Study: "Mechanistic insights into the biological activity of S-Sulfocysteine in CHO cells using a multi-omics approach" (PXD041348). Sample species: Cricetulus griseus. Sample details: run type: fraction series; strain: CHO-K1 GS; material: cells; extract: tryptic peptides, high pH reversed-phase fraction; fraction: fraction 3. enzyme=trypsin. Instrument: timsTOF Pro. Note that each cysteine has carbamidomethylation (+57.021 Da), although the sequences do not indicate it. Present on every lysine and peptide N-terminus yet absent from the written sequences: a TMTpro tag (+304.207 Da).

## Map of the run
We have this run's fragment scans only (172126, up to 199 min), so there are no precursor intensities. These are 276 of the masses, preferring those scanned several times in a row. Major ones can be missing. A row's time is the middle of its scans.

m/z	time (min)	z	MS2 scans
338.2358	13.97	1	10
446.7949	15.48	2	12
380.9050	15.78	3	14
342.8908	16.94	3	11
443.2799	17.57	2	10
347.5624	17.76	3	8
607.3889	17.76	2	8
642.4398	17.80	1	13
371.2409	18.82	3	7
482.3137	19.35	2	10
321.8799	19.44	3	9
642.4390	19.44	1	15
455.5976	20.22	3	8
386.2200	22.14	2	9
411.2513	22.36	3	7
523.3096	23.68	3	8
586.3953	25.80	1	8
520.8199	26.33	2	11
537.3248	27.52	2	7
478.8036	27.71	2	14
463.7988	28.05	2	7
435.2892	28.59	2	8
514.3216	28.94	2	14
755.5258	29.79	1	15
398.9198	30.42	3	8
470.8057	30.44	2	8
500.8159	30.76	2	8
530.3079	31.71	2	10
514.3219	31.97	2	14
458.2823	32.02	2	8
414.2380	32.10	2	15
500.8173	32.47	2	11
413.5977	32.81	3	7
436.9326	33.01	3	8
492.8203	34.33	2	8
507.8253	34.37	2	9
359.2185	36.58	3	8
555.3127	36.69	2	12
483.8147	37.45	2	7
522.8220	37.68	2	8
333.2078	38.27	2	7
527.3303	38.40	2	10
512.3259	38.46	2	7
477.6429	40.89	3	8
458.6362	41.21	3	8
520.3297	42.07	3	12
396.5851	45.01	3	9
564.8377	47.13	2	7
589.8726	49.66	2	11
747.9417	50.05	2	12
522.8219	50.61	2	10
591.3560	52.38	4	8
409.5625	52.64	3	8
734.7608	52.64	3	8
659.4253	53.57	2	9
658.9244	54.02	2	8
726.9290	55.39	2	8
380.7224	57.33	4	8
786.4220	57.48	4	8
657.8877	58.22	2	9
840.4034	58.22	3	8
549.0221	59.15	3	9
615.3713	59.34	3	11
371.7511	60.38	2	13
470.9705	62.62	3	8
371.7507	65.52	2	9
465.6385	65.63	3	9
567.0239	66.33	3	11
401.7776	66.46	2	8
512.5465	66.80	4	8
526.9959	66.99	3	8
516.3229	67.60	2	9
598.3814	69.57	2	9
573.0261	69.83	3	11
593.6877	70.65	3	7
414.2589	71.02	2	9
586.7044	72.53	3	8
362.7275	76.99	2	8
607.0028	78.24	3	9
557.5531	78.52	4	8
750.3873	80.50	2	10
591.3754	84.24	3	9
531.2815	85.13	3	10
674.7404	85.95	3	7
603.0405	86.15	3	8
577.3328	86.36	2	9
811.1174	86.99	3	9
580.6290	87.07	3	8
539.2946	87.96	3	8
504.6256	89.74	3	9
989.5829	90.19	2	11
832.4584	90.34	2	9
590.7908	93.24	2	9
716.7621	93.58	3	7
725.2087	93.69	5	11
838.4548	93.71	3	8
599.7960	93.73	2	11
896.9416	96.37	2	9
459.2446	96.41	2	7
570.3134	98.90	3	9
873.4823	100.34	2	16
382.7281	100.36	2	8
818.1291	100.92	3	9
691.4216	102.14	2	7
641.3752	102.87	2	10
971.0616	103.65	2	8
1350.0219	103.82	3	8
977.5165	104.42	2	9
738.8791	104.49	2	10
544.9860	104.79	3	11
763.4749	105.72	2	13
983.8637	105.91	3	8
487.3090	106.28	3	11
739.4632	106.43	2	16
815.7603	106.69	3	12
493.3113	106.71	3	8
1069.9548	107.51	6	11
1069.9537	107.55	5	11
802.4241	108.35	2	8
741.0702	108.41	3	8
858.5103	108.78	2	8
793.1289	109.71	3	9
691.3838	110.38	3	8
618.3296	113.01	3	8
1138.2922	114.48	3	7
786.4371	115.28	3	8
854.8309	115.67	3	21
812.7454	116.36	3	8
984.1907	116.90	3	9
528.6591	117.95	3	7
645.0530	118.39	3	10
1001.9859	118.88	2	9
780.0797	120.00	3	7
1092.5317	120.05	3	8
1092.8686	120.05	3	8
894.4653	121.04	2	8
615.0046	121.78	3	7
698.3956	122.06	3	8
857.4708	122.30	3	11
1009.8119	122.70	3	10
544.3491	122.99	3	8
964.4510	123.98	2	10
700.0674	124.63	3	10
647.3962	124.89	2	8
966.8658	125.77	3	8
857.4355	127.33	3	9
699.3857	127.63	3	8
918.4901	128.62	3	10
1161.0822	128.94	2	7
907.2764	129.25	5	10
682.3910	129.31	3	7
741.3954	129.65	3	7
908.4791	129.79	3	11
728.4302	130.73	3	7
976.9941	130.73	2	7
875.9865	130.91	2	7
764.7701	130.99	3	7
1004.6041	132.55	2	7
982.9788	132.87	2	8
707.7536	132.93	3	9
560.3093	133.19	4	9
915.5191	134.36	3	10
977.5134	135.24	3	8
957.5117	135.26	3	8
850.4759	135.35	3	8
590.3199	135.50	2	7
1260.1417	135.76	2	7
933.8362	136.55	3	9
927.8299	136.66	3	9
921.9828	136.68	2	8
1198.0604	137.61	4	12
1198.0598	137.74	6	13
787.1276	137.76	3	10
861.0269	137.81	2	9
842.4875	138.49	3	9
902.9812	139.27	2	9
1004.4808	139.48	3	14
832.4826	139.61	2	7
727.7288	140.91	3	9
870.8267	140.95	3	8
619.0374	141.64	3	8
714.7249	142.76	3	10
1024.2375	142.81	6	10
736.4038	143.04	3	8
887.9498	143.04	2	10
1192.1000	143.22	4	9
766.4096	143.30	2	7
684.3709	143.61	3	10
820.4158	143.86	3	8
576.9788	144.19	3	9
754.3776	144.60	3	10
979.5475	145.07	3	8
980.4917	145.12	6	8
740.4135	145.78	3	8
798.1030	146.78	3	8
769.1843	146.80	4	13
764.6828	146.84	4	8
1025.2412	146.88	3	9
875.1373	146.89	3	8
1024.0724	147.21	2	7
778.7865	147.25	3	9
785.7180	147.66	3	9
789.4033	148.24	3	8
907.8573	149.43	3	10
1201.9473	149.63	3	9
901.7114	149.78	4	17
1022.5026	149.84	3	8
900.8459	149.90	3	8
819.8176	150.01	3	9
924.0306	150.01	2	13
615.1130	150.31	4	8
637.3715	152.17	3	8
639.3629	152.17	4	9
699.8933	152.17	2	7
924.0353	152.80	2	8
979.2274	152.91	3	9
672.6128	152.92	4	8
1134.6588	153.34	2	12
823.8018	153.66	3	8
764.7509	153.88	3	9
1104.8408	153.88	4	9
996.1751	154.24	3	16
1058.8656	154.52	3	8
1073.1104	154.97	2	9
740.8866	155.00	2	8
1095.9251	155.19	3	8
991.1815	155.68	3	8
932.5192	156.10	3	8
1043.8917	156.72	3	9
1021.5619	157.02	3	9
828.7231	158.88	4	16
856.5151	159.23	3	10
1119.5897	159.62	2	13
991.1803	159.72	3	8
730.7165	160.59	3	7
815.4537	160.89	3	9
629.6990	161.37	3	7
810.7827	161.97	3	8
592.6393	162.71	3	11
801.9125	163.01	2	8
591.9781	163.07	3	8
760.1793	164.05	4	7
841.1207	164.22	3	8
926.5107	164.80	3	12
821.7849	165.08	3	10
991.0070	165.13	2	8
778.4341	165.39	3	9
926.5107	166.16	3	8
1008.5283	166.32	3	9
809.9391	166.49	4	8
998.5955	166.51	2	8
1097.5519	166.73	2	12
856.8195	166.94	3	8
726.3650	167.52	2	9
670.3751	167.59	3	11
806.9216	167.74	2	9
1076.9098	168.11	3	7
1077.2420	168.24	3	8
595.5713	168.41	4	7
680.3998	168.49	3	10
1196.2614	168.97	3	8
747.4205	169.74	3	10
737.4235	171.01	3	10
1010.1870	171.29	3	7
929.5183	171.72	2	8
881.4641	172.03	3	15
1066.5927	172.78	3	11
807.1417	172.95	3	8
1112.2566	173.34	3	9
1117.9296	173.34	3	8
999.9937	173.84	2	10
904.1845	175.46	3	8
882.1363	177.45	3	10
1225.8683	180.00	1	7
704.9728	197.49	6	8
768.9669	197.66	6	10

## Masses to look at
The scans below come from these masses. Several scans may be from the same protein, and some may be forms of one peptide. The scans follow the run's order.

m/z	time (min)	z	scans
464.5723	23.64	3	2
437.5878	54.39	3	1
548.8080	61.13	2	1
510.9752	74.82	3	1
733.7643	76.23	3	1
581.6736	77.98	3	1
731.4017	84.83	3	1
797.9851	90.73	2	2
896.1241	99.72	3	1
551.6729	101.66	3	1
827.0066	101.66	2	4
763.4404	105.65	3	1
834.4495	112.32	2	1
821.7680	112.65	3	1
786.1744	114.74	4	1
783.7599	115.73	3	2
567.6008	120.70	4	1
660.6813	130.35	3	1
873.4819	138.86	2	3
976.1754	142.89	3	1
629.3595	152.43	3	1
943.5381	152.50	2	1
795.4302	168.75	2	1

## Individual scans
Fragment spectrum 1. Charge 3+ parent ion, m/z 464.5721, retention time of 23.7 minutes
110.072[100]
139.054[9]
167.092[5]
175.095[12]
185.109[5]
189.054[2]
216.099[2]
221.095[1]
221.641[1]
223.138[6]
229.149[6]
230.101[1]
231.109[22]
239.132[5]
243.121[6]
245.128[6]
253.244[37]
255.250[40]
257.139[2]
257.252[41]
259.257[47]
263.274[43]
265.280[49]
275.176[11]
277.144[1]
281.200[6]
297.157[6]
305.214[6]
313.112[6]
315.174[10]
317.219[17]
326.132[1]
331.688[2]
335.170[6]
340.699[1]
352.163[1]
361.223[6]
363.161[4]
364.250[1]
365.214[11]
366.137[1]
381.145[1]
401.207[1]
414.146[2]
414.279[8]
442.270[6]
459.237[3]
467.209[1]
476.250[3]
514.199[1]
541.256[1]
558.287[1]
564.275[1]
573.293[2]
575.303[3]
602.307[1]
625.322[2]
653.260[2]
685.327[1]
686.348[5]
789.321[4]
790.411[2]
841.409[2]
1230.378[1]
Identified fragments:
y3 +SVR	361.223
y4 +D	476.250
y7 +SQV	790.411
b1 +H	442.270
b1++	221.641
b2 +C	602.307
y5-NH3	558.287
y6-NH3	686.348
y8-NH3++	467.209
a1	414.279
VDSV internal	401.207
imm H	110.072
tag ion	305.214
Candidate: HCSQVDSVR (confidence 90%)

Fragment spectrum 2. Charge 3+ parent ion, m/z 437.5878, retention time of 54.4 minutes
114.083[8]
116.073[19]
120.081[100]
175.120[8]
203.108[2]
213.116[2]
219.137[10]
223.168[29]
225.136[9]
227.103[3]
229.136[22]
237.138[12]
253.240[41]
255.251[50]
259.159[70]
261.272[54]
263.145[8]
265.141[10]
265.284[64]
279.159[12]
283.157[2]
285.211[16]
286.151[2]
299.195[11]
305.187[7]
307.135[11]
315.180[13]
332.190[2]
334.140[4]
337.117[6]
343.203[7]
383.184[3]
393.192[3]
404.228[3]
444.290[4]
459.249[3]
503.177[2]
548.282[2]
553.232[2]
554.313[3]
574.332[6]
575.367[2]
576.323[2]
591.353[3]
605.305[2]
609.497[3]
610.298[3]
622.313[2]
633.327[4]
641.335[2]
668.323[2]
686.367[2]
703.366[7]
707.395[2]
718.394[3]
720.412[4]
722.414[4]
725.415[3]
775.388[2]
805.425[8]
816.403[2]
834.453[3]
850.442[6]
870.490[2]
Identified fragments:
y1 +R	175.120
y3 +TQ	404.228
y4++ +L	259.159
y5 +G	574.332
y6 +E	703.366
y7 +F	850.442
y2-NH3	286.151
y5-NH3++	279.159
b2-NH3	591.353
b3-NH3	720.412
FEG internal	334.140
imm F	120.081
Candidate: RFEGLTQR (confidence 99%)

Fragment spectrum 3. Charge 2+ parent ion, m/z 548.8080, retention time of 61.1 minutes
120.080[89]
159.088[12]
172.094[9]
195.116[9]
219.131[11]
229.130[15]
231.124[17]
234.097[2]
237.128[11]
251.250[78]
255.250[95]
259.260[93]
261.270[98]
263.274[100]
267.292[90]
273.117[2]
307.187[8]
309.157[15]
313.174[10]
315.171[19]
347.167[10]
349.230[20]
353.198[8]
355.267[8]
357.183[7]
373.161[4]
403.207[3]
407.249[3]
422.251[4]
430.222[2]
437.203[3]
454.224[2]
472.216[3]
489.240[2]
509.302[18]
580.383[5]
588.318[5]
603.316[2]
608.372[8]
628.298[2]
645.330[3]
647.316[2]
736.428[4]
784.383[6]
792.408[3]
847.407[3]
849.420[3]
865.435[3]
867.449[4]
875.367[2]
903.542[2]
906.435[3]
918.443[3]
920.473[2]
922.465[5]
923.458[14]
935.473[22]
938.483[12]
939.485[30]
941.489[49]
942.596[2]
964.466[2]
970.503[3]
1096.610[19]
Identified fragments:
y4	489.240
y6 +GV	645.330
b2 +FG	509.302
b3 +V	608.372
b4 +Q	736.428
y2-NH3	273.117
y4-NH3	472.216
y6-NH3	628.298
a3	580.383
prec	1096.610
imm F	120.080
Candidate: FGVQADR (confidence 90%)

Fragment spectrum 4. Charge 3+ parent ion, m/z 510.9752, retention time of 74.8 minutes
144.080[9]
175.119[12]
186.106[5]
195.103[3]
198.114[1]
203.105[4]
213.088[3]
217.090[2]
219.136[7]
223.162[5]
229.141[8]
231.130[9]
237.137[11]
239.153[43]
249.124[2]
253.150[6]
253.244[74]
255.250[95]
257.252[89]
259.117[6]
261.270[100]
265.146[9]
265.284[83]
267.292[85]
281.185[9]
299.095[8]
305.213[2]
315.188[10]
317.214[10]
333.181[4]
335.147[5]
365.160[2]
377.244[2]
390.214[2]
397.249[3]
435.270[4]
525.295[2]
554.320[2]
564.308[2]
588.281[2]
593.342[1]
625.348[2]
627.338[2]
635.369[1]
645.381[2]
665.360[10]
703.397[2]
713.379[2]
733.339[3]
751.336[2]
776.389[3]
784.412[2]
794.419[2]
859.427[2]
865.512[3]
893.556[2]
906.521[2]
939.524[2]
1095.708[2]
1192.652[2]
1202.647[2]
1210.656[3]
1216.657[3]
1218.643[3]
Identified fragments:
y1 +R	175.119
y3 +FL	435.270
y4 +E	564.308
y5 +T	665.360
y5++	333.181
y6 +E	794.419
y6-H2O	776.389
tag ion	305.213
Candidate: KETEFLR (confidence 85%)

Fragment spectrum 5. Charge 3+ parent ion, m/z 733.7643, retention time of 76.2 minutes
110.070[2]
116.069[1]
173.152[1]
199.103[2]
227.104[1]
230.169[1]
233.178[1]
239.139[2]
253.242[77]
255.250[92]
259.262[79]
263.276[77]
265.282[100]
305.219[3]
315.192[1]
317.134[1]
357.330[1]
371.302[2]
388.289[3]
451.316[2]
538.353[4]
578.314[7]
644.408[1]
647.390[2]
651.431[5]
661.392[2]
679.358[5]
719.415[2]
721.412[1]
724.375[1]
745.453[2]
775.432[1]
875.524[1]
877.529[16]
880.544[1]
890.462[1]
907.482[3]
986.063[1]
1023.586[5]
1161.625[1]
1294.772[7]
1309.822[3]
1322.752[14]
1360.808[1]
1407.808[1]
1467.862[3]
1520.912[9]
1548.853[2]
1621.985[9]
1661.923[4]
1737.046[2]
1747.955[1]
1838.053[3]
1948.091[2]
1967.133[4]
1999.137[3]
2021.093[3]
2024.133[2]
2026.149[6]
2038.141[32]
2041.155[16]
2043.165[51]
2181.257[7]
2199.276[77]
Identified fragments:
y1 +K	451.316
y2 +S	538.353
y3 +I	651.431
y5 +PE	877.529
y6 +K	1309.822
y8 +PN	1520.912
y9 +T	1621.985
y11 +TD	1838.053
b3 +GTD	578.314
b4 +T	679.358
b6 +PN	890.462
b7 +K	1322.752
b9 +PE	1548.853
b10 +I	1661.923
prec	2199.276
Candidate: GTDTPNKPEISK (confidence 90%)

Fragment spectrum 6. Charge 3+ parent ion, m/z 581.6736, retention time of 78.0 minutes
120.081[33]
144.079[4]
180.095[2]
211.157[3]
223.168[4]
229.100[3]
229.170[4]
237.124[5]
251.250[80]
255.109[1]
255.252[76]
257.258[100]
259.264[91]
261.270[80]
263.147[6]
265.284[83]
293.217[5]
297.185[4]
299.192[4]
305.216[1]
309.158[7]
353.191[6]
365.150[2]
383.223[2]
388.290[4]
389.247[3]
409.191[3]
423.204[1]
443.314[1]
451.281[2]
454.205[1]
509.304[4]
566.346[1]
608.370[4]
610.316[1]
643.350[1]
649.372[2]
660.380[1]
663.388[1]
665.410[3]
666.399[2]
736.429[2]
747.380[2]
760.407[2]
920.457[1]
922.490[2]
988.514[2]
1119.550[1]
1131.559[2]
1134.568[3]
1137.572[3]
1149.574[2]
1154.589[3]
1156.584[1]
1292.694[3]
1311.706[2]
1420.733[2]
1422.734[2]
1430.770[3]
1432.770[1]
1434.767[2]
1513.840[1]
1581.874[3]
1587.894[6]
Against scan 3, the neutral mass is about 646.40 Da heavier. The peaks in common include that scan's b2, b3 and b4.
Identified fragments:
y2 +DK	566.346
y3 +V	665.410
b2 +FG	509.304
b3 +V	608.370
b4 +Q	736.429
b6 +AD	922.490
b9 +RVD	1292.694
imm F	120.081
tag ion	305.216
Candidate: FGVQADRVDK (confidence 90%)

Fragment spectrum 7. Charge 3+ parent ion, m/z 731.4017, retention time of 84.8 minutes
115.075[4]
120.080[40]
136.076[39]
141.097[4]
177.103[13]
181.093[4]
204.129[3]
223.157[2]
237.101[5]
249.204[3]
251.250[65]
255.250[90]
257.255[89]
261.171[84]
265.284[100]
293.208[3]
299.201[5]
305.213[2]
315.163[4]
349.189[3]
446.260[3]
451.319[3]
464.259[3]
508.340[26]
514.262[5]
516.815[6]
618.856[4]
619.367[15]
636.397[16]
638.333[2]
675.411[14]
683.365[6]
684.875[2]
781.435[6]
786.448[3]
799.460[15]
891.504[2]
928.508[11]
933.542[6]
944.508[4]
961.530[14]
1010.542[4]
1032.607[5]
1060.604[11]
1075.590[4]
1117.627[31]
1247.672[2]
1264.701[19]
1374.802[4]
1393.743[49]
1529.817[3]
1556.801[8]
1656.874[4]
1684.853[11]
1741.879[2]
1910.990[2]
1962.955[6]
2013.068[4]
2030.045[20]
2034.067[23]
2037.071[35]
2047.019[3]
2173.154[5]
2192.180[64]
Identified fragments:
y1 +K	451.319
y2 +G	508.340
y3 +Q	636.397
y4 +Y	799.460
y5 +E	928.508
b3 +RVD	675.411
b6 +QSA	961.530
b7 +V	1060.604
b8 +G	1117.627
b9 +F	1264.701
b10 +E	1393.743
b11 +Y	1556.801
b12 +Q	1684.853
b13 +G	1741.879
y3-NH3	619.367
b4-NH3	786.448
b6-NH3	944.508
b9-NH3	1247.672
a6	933.542
a7	1032.607
prec	2192.180
SAVG internal	315.163
imm F	120.080
imm Y	136.076
tag ion	305.213
Candidate: RVDQSAVGFEYQGK (confidence 99%)

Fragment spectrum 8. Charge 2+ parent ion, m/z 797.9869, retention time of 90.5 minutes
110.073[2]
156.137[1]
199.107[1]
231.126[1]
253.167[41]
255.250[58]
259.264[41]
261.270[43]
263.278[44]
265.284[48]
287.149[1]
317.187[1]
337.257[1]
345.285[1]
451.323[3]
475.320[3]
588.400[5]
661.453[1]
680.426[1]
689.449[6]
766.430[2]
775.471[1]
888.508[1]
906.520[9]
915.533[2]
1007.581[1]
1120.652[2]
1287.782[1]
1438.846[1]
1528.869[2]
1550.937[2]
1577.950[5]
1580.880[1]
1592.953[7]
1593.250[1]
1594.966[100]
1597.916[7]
Identified fragments:
y1 +K	451.323
y3 +TQ	680.426
y5 +PE	906.520
y6 +T	1007.581
y7 +L	1120.652
b2 +GL	475.320
b3 +L	588.400
b4 +T	689.449
b6 +PE	915.533
y5-H2O	888.508
a4	661.453
prec	1594.966
Candidate: GLLTPETQK (confidence 75%)

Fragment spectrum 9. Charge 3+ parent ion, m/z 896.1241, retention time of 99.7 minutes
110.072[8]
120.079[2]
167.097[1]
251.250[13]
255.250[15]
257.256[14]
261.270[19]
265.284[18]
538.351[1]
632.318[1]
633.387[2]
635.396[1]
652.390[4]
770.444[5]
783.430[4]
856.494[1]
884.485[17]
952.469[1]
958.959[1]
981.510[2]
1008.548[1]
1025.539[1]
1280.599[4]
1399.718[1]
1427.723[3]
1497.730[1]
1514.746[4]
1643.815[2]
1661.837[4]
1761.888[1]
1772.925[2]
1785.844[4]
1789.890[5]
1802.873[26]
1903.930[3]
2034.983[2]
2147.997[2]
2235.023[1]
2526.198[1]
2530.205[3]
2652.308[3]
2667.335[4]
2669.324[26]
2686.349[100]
Identified fragments:
y2 +SK	538.351
y3 +N	652.390
y4 +M	783.430
y6 +QN	1025.539
y13	1802.873
y14++ +N	958.959
b3 +NLT	633.387
b4 +H	770.444
b5 +N	884.485
b10	1427.723
b11 +S	1514.746
b12 +F	1661.837
b13 +Q	1789.890
b14 +N	1903.930
b14++	952.469
b15 +M	2034.983
y13-NH3	1785.844
b9-NH3++	632.318
b11-NH3	1497.730
b12-H2O	1643.815
a5	856.494
a13	1761.888
prec	2686.349
imm H	110.072
imm F	120.079
Candidate: NLTHNPPSDFSFQNMNSK (confidence 99%)

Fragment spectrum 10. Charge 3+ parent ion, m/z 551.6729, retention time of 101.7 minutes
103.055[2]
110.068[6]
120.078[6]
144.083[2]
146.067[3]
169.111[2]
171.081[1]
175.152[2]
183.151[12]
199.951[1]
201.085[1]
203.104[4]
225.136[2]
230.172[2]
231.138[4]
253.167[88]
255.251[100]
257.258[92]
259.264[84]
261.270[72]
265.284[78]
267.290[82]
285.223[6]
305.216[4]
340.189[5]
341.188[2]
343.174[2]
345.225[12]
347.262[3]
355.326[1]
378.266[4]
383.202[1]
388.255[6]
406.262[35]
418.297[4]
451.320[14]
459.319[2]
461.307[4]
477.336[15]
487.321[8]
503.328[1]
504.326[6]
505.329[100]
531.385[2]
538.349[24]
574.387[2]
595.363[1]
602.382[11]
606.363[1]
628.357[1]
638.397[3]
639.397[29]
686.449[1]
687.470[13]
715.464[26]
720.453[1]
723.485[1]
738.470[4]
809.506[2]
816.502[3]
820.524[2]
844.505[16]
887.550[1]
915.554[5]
Identified fragments:
y1 +K	451.320
y2 +S	538.349
y3 +T	639.397
y4 +V	738.470
y5 +A	809.506
b1 +T	406.262
b2 +V	505.329
b3 +P	602.382
b4 +I	715.464
b5 +E	844.505
b6 +A	915.554
y4-H2O	720.453
b2-H2O	487.321
a1	378.266
a2	477.336
a3	574.387
a4	687.470
a6	887.550
PIE internal	340.189
tag ion	305.216
Candidate: TVPIEAVTSK (confidence 99%)

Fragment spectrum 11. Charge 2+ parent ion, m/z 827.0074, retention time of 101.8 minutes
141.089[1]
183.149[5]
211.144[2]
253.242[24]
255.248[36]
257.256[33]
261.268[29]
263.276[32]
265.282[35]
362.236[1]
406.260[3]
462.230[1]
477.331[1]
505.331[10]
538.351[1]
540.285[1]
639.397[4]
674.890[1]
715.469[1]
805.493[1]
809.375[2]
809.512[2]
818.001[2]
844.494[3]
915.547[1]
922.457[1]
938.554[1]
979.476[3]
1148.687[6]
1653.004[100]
Same neutral mass as scan 10, at another charge and at about the same time. Shared peaks include that scan's b1, b2, b4, b5, b6, y2, y3 and y5.
Identified fragments:
y2 +SK	538.351
y3 +T	639.397
y5 +AV	809.512
y6 +E	938.554
y8 +PI	1148.687
b1 +T	406.260
b2 +V	505.331
b4 +PI	715.469
b5 +E	844.494
b6 +A	915.547
a2	477.331
prec-H2O++	818.001
prec	1653.004
Candidate: TVPIEAVTSK (confidence 90%)

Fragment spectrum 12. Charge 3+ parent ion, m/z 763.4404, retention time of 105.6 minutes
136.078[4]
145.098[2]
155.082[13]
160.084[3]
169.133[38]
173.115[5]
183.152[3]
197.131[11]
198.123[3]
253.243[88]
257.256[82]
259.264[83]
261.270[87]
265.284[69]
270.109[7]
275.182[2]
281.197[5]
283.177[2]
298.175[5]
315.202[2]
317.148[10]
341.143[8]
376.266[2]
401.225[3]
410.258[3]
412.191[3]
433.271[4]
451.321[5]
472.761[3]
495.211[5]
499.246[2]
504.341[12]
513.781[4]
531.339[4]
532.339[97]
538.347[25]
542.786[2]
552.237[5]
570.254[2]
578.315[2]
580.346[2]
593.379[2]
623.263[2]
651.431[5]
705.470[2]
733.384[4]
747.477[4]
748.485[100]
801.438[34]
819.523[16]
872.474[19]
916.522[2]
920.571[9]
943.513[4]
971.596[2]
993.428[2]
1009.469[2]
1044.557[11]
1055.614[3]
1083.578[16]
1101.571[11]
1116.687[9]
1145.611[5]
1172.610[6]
Identified fragments:
y1 +K	451.321
y2 +S	538.347
y3 +L	651.431
y4 +P	748.485
y5 +A	819.523
y6 +T	920.571
y8 +PV	1116.687
b2 +AG	433.271
b3 +V	532.339
b6 +PGD	801.438
b7 +A	872.474
b8 +A	943.513
b9 +T	1044.557
b10 +G	1101.571
b11 +A	1172.610
b10-H2O	1083.578
a3	504.341
PGD internal	270.109
PVT internal	298.175
PGDA internal	341.143
Candidate: AGVPGDAATGAPVTAPLSK (confidence 99%)

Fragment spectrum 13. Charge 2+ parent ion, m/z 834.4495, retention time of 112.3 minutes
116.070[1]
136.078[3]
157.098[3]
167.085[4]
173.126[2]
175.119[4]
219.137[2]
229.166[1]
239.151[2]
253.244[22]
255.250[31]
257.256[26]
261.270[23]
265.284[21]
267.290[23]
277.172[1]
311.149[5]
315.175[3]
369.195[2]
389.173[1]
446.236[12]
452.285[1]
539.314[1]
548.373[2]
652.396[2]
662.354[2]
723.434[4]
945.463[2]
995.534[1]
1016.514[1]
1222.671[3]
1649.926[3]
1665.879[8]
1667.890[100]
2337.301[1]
Identified fragments:
y1 +R	175.119
y4 +PSS	446.236
y9	945.463
y10 +A	1016.514
b1 +F	452.285
b2 +S	539.314
b3 +I	652.396
b4 +A	723.434
b9	1222.671
prec	1667.890
Candidate: FSIAPSSLDPSSR (confidence 90%)

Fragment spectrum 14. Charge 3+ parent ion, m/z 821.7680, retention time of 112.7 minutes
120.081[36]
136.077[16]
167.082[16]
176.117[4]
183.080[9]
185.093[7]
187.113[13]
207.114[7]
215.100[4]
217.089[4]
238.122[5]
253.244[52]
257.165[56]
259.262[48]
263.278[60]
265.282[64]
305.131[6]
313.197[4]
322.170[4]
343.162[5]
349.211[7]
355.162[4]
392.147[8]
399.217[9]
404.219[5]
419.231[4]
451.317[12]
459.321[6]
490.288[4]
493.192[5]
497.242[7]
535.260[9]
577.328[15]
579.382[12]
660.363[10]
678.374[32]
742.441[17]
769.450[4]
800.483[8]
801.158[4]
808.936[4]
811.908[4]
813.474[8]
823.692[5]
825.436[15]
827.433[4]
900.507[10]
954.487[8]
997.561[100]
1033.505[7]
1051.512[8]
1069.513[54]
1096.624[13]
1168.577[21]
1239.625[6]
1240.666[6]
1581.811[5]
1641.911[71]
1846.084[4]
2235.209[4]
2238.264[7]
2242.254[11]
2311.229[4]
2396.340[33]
Identified fragments:
y1 +K	451.317
y2 +Q	579.382
y3 +Y	742.441
y4 +A	813.474
y5 +S	900.507
y6 +P	997.561
y7 +V	1096.624
b2 +NA	490.288
b3 +S	577.328
b4 +T	678.374
b5 +F	825.436
b6 +E	954.487
b7 +D	1069.513
b8 +V	1168.577
b9 +A	1239.625
b4-H2O	660.363
b7-H2O	1051.512
FED internal	392.147
TFED internal	493.192
imm F	120.081
imm Y	136.077
Candidate: NASTFEDVAQVPSAYQK (confidence 99%)

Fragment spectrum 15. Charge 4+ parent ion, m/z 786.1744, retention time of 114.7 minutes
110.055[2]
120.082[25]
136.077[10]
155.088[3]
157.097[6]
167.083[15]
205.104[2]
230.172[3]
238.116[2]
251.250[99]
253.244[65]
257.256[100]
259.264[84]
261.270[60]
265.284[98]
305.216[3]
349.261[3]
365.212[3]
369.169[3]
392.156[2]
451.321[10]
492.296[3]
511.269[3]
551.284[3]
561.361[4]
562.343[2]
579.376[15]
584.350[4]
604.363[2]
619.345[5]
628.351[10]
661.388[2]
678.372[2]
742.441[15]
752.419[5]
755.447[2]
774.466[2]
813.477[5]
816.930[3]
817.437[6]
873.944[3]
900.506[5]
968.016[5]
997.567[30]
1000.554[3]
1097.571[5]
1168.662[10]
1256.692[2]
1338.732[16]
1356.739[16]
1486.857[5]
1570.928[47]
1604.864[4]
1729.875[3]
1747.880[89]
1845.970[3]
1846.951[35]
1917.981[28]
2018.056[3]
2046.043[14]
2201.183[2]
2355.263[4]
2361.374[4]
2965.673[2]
Against scan 14, this peptide measures about 678.39 Da heavier. The peaks in common include that scan's y1, y2, y3, y4, y5 and y6. Moved by the same mass: that scan's b2 to 1168.662 (b5 here), b4 to 1356.739 (b7 here), b7 to 1747.880 (b10 here), b8 to 1846.951 (b11 here), b9 to 1917.981 (b12 here).
Identified fragments:
y1 +K	451.321
y2 +Q	579.376
y3 +Y	742.441
y4 +A	813.477
y5 +S	900.506
y6 +P	997.567
b2 +MD	551.284
b3++ +K	492.296
b5 +NA	1168.662
b6++ +S	628.351
b7 +T	1356.739
b8++ +F	752.419
b9++ +E	816.930
b10 +D	1747.880
b11 +V	1846.951
b12 +A	1917.981
b13 +Q	2046.043
b6-H2O++	619.345
b7-H2O	1338.732
b10-H2O	1729.875
a13	2018.056
imm F	120.082
imm Y	136.077
tag ion	305.216
Candidate: MDKNASTFEDVAQVPSAYQK (confidence 99%)

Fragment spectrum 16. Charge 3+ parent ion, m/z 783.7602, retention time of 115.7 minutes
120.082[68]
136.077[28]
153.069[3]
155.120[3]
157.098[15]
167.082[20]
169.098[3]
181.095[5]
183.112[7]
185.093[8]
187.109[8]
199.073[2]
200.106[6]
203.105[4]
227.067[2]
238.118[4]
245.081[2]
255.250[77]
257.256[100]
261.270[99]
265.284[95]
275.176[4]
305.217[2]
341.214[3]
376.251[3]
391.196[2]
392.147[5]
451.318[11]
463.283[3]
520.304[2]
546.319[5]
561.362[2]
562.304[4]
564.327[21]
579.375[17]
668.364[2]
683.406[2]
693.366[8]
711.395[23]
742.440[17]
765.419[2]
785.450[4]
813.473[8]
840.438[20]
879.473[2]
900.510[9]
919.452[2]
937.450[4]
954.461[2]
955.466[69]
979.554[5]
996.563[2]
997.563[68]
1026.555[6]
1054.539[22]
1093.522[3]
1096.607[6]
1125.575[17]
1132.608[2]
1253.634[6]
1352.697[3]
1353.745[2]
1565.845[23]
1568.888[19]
Relative to scan 14, this peptide measures about 114.02 Da lighter. Shared peaks include scan 14's y1, y2, y3, y4, y5 and y6. Shifted by that mass: that scan's b8 to 1054.539 (b7 here).
Identified fragments:
y1 +K	451.318
y2 +Q	579.375
y3 +Y	742.440
y4 +A	813.473
y5 +S	900.510
y6 +P	997.563
b1 +A	376.251
b2 +S	463.283
b3 +T	564.327
b4 +F	711.395
b5 +E	840.438
b6 +D	955.466
b7 +V	1054.539
b8 +A	1125.575
b9 +Q	1253.634
b10 +V	1352.697
y2-H2O	561.362
y6-H2O	979.554
b3-H2O	546.319
b6-H2O	937.450
a4	683.406
PS-CO internal	157.098
PS-H2O internal	167.082
PS internal	185.093
FED internal	392.147
imm F	120.082
imm Y	136.077
Candidate: ASTFEDVAQVPSAYQK (confidence 99%)

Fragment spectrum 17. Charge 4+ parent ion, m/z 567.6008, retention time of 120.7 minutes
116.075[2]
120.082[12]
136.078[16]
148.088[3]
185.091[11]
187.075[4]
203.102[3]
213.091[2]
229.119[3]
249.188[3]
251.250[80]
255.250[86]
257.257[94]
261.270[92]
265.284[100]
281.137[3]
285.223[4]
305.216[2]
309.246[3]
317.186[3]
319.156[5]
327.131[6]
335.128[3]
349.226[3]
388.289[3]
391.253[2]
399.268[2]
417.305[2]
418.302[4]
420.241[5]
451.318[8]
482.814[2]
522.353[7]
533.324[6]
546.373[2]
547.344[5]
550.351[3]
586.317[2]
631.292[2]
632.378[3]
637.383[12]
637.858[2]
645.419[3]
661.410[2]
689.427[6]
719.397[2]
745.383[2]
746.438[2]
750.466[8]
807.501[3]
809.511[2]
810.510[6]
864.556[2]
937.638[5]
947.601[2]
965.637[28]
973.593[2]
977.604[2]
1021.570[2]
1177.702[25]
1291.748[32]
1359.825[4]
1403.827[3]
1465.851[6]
Identified fragments:
y1 +K	451.318
y2 +A	522.353
y3 +D	637.383
y4 +L	750.466
b1 +D	420.241
b2 +I	533.324
b5 +KPD	1177.702
b6 +N	1291.748
b6-NH3++	637.858
a3	937.638
tag ion	305.216
Candidate: DIKPDNLLLDAK (confidence 99%)

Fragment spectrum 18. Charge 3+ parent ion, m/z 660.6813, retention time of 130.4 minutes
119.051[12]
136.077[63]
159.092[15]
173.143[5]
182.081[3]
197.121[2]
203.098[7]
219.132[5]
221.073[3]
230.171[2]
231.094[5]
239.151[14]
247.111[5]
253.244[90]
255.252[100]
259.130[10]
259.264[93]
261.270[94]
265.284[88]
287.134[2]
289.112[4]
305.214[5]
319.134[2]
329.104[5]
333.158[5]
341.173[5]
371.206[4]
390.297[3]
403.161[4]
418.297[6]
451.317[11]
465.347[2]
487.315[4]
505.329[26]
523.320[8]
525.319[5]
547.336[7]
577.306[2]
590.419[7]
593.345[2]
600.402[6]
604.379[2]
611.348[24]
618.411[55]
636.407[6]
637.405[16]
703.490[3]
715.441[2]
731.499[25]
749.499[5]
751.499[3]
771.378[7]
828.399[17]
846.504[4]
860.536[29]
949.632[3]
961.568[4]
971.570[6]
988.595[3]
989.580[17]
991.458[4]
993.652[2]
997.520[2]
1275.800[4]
Identified fragments:
y1 +K	451.317
y2 +C	611.348
y3 +C	771.378
y4 +G	828.399
y5 +Y	991.458
b1 +L	418.297
b2 +S	505.329
b3 +L	618.411
b4 +L	731.499
b5 +E	860.536
b6 +E	989.580
b2-H2O	487.315
b3-H2O	600.402
b6-H2O	971.570
a3	590.419
imm Y	136.077
tag ion	305.214
Candidate: LSLLEEYGCCK (confidence 99%)

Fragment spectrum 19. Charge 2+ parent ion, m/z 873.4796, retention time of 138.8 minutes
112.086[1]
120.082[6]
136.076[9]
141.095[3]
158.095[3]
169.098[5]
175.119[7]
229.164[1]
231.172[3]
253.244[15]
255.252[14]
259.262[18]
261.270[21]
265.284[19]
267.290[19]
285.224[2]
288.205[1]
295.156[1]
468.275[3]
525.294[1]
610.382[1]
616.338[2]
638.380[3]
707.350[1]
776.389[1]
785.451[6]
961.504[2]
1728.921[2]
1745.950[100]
Identified fragments:
y1 +R	175.119
y2 +L	288.205
y8	961.504
b1 +Y	468.275
b2 +G	525.294
b3 +L	638.380
b4 +F	785.451
y1-NH3	158.095
y6-NH3	776.389
a3	610.382
prec	1745.950
imm R-NH3	112.086
imm F	120.082
imm Y	136.076
Candidate: YGLFPANYVELR (confidence 99%)

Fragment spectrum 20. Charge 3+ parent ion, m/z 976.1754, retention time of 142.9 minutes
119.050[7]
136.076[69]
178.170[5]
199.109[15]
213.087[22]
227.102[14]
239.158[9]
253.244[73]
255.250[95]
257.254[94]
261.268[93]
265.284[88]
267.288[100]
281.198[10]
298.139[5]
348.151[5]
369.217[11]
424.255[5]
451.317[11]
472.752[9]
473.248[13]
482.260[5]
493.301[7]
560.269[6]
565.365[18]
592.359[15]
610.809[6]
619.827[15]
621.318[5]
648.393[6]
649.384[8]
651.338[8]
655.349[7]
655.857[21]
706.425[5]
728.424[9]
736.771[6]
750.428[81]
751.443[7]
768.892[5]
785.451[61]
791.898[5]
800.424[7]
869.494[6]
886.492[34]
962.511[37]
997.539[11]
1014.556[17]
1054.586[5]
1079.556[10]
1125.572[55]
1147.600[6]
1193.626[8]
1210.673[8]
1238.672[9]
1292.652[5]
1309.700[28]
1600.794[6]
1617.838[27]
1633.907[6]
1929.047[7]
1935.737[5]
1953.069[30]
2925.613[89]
Identified fragments:
y1 +K	451.317
y2 +N	565.365
y3 +Y	728.424
y4 +G	785.451
y5 +T	886.492
y6 +Q	1014.556
y8 +FM	1292.652
y11 +PEV	1617.838
b2 +ST	493.301
b3 +V	592.359
b4 +G	649.384
b5 +T	750.428
b7 +PD	962.511
b8 +Y	1125.572
b9 +I	1238.672
b10 +A	1309.700
y6-NH3	997.539
y11-NH3	1600.794
y11-H2O++	800.424
APE internal	298.139
PDYIA internal	560.269
imm Y	136.076
Candidate: STVGTPDYIAPEVFMQTGYNK (confidence 99%)

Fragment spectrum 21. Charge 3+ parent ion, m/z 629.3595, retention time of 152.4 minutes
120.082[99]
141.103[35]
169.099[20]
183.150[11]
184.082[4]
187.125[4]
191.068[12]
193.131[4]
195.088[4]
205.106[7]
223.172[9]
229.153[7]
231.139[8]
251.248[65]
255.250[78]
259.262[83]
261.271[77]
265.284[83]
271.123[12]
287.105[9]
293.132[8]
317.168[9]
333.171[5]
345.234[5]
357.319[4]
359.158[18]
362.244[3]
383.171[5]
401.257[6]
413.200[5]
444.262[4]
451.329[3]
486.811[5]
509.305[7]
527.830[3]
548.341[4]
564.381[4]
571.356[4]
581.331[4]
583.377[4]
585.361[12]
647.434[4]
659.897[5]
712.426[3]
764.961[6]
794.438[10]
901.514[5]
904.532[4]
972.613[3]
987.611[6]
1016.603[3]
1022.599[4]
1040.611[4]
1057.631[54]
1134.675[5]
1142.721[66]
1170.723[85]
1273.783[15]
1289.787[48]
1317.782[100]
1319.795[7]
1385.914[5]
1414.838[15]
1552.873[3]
Identified fragments:
y2 +GD	191.068
y4 +PA	359.158
b5++	444.262
b7 +LG	1057.631
b8 +I	1170.723
b9 +F	1317.782
b10 +P	1414.838
b7-NH3	1040.611
a8	1142.721
a9	1289.787
imm F	120.082
Candidate: ERPISLGIFPLPAGD (confidence 95%)

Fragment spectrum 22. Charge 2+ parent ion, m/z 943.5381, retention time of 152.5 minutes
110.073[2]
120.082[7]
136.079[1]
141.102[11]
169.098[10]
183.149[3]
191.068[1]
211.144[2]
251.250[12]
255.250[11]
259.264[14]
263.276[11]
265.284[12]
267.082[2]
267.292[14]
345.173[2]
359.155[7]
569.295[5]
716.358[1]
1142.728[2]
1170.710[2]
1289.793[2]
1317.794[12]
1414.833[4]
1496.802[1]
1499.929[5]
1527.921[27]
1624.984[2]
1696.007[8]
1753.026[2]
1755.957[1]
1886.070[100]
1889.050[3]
The same neutral mass as scan 21, in a different charge state and at about the same time. Shared peaks include scan 21's b8, b9, b10, y2 and y4.
Identified fragments:
y2 +GD	191.068
y4 +PA	359.155
y6 +PL	569.295
y7 +F	716.358
b8	1170.710
b9 +F	1317.794
b10 +P	1414.833
b11 +L	1527.921
b12 +P	1624.984
b13 +A	1696.007
b14 +G	1753.026
a9	1289.793
a11	1499.929
prec	1886.070
imm F	120.082
Candidate: ERPISLGIFPLPAGD (confidence 99%)

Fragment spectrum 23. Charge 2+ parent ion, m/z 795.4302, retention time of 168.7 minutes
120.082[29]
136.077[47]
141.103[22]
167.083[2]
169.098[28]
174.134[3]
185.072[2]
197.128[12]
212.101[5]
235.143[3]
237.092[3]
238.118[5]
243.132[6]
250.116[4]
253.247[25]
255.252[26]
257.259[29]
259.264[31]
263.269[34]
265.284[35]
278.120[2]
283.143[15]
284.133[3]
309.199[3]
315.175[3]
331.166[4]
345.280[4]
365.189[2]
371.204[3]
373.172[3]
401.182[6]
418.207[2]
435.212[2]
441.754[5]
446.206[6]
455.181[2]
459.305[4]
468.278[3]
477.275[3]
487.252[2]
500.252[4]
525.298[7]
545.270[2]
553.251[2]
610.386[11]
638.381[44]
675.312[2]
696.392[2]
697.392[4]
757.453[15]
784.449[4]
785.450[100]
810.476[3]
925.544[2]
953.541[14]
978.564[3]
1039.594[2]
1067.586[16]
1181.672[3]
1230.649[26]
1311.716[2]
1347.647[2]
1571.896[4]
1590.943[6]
Compared with scan 19, this peptide measures about 156.10 Da lighter. Recurring here: that scan's b1, b2, b3 and b4.
Identified fragments:
b1 +Y	468.278
b2 +G	525.298
b3 +L	638.381
b4 +F	785.450
b6 +PA	953.541
b7 +N	1067.586
b8 +Y	1230.649
y2-H2O	243.132
b9-H2O	1311.716
a3	610.386
a4	757.453
a6	925.544
a7	1039.594
PA-CO internal	141.103
PA internal	169.098
PANY internal	446.206
PANYV internal	545.270
imm F	120.082
imm Y	136.077
Candidate: YGLFPANYVEL (confidence 99%)

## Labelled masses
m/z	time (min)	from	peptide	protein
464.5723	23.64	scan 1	HCSQVDSVR	Cttn
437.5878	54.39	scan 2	RFEGLTQR	Stk38l
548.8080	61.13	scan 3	FGVQADR	Cttn
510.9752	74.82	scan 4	KETEFLR	Stk38l
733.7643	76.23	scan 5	GTDTPNKPEISK	Spag9
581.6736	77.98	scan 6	FGVQADRVDK	Cttn
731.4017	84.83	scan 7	RVDQSAVGFEYQGK	Cttn
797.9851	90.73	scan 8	GLLTPETQK (uncertain)	Spag9, if the peptide is right
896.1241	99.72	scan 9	NLTHNPPSDFSFQNMNSK	Stk38l
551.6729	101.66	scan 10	TVPIEAVTSK	Cttn
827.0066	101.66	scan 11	TVPIEAVTSK	Cttn
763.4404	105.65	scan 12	AGVPGDAATGAPVTAPLSK	Plk1
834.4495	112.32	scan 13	FSIAPSSLDPSSR	Plk1
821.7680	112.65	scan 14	NASTFEDVAQVPSAYQK	Cttn
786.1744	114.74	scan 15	MDKNASTFEDVAQVPSAYQK	Cttn
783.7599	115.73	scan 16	ASTFEDVAQVPSAYQK	Cttn
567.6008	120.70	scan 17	DIKPDNLLLDAK	Stk38l
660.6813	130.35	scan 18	LSLLEEYGCCK	Plk1
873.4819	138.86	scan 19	YGLFPANYVELR	Cttn
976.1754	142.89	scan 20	STVGTPDYIAPEVFMQTGYNK	Stk38l
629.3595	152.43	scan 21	ERPISLGIFPLPAGD	Spag9
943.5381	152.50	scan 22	ERPISLGIFPLPAGD	Spag9
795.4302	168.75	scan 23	YGLFPANYVEL	Cttn

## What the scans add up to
- Scans 1, 3, 6, 7, 10, 11, 14, 15, 16, 19 and 23: 10 peptides of Src substrate cortactin (Cttn, G3HQ69). These scans cover residues 111-119, 131-144, 162-171, 317-346 and 538-549 of its 550 residues.
- Scans 2, 4, 9, 17 and 20: 5 peptides of non-specific serine/threonine protein kinase (Stk38l, G3I0W5). These scans cover residues 73-79, 213-224, 249-266, 282-302 and 445-452 of its 464 residues.
- Scans 5, 21 and 22: 2 peptides of C-Jun-amino-terminal kinase-interacting protein 4 (Spag9, A0A9J7G9G2). These scans cover residues 199-213 and 304-315 of its 1334 residues. Scan 8 may belong here too.
- Scans 12, 13 and 18: 3 peptides of Serine/threonine-protein kinase PLK (Plk1, G3IN30). These scans cover residues 18-36, 323-335 and 562-572 of its 602 residues.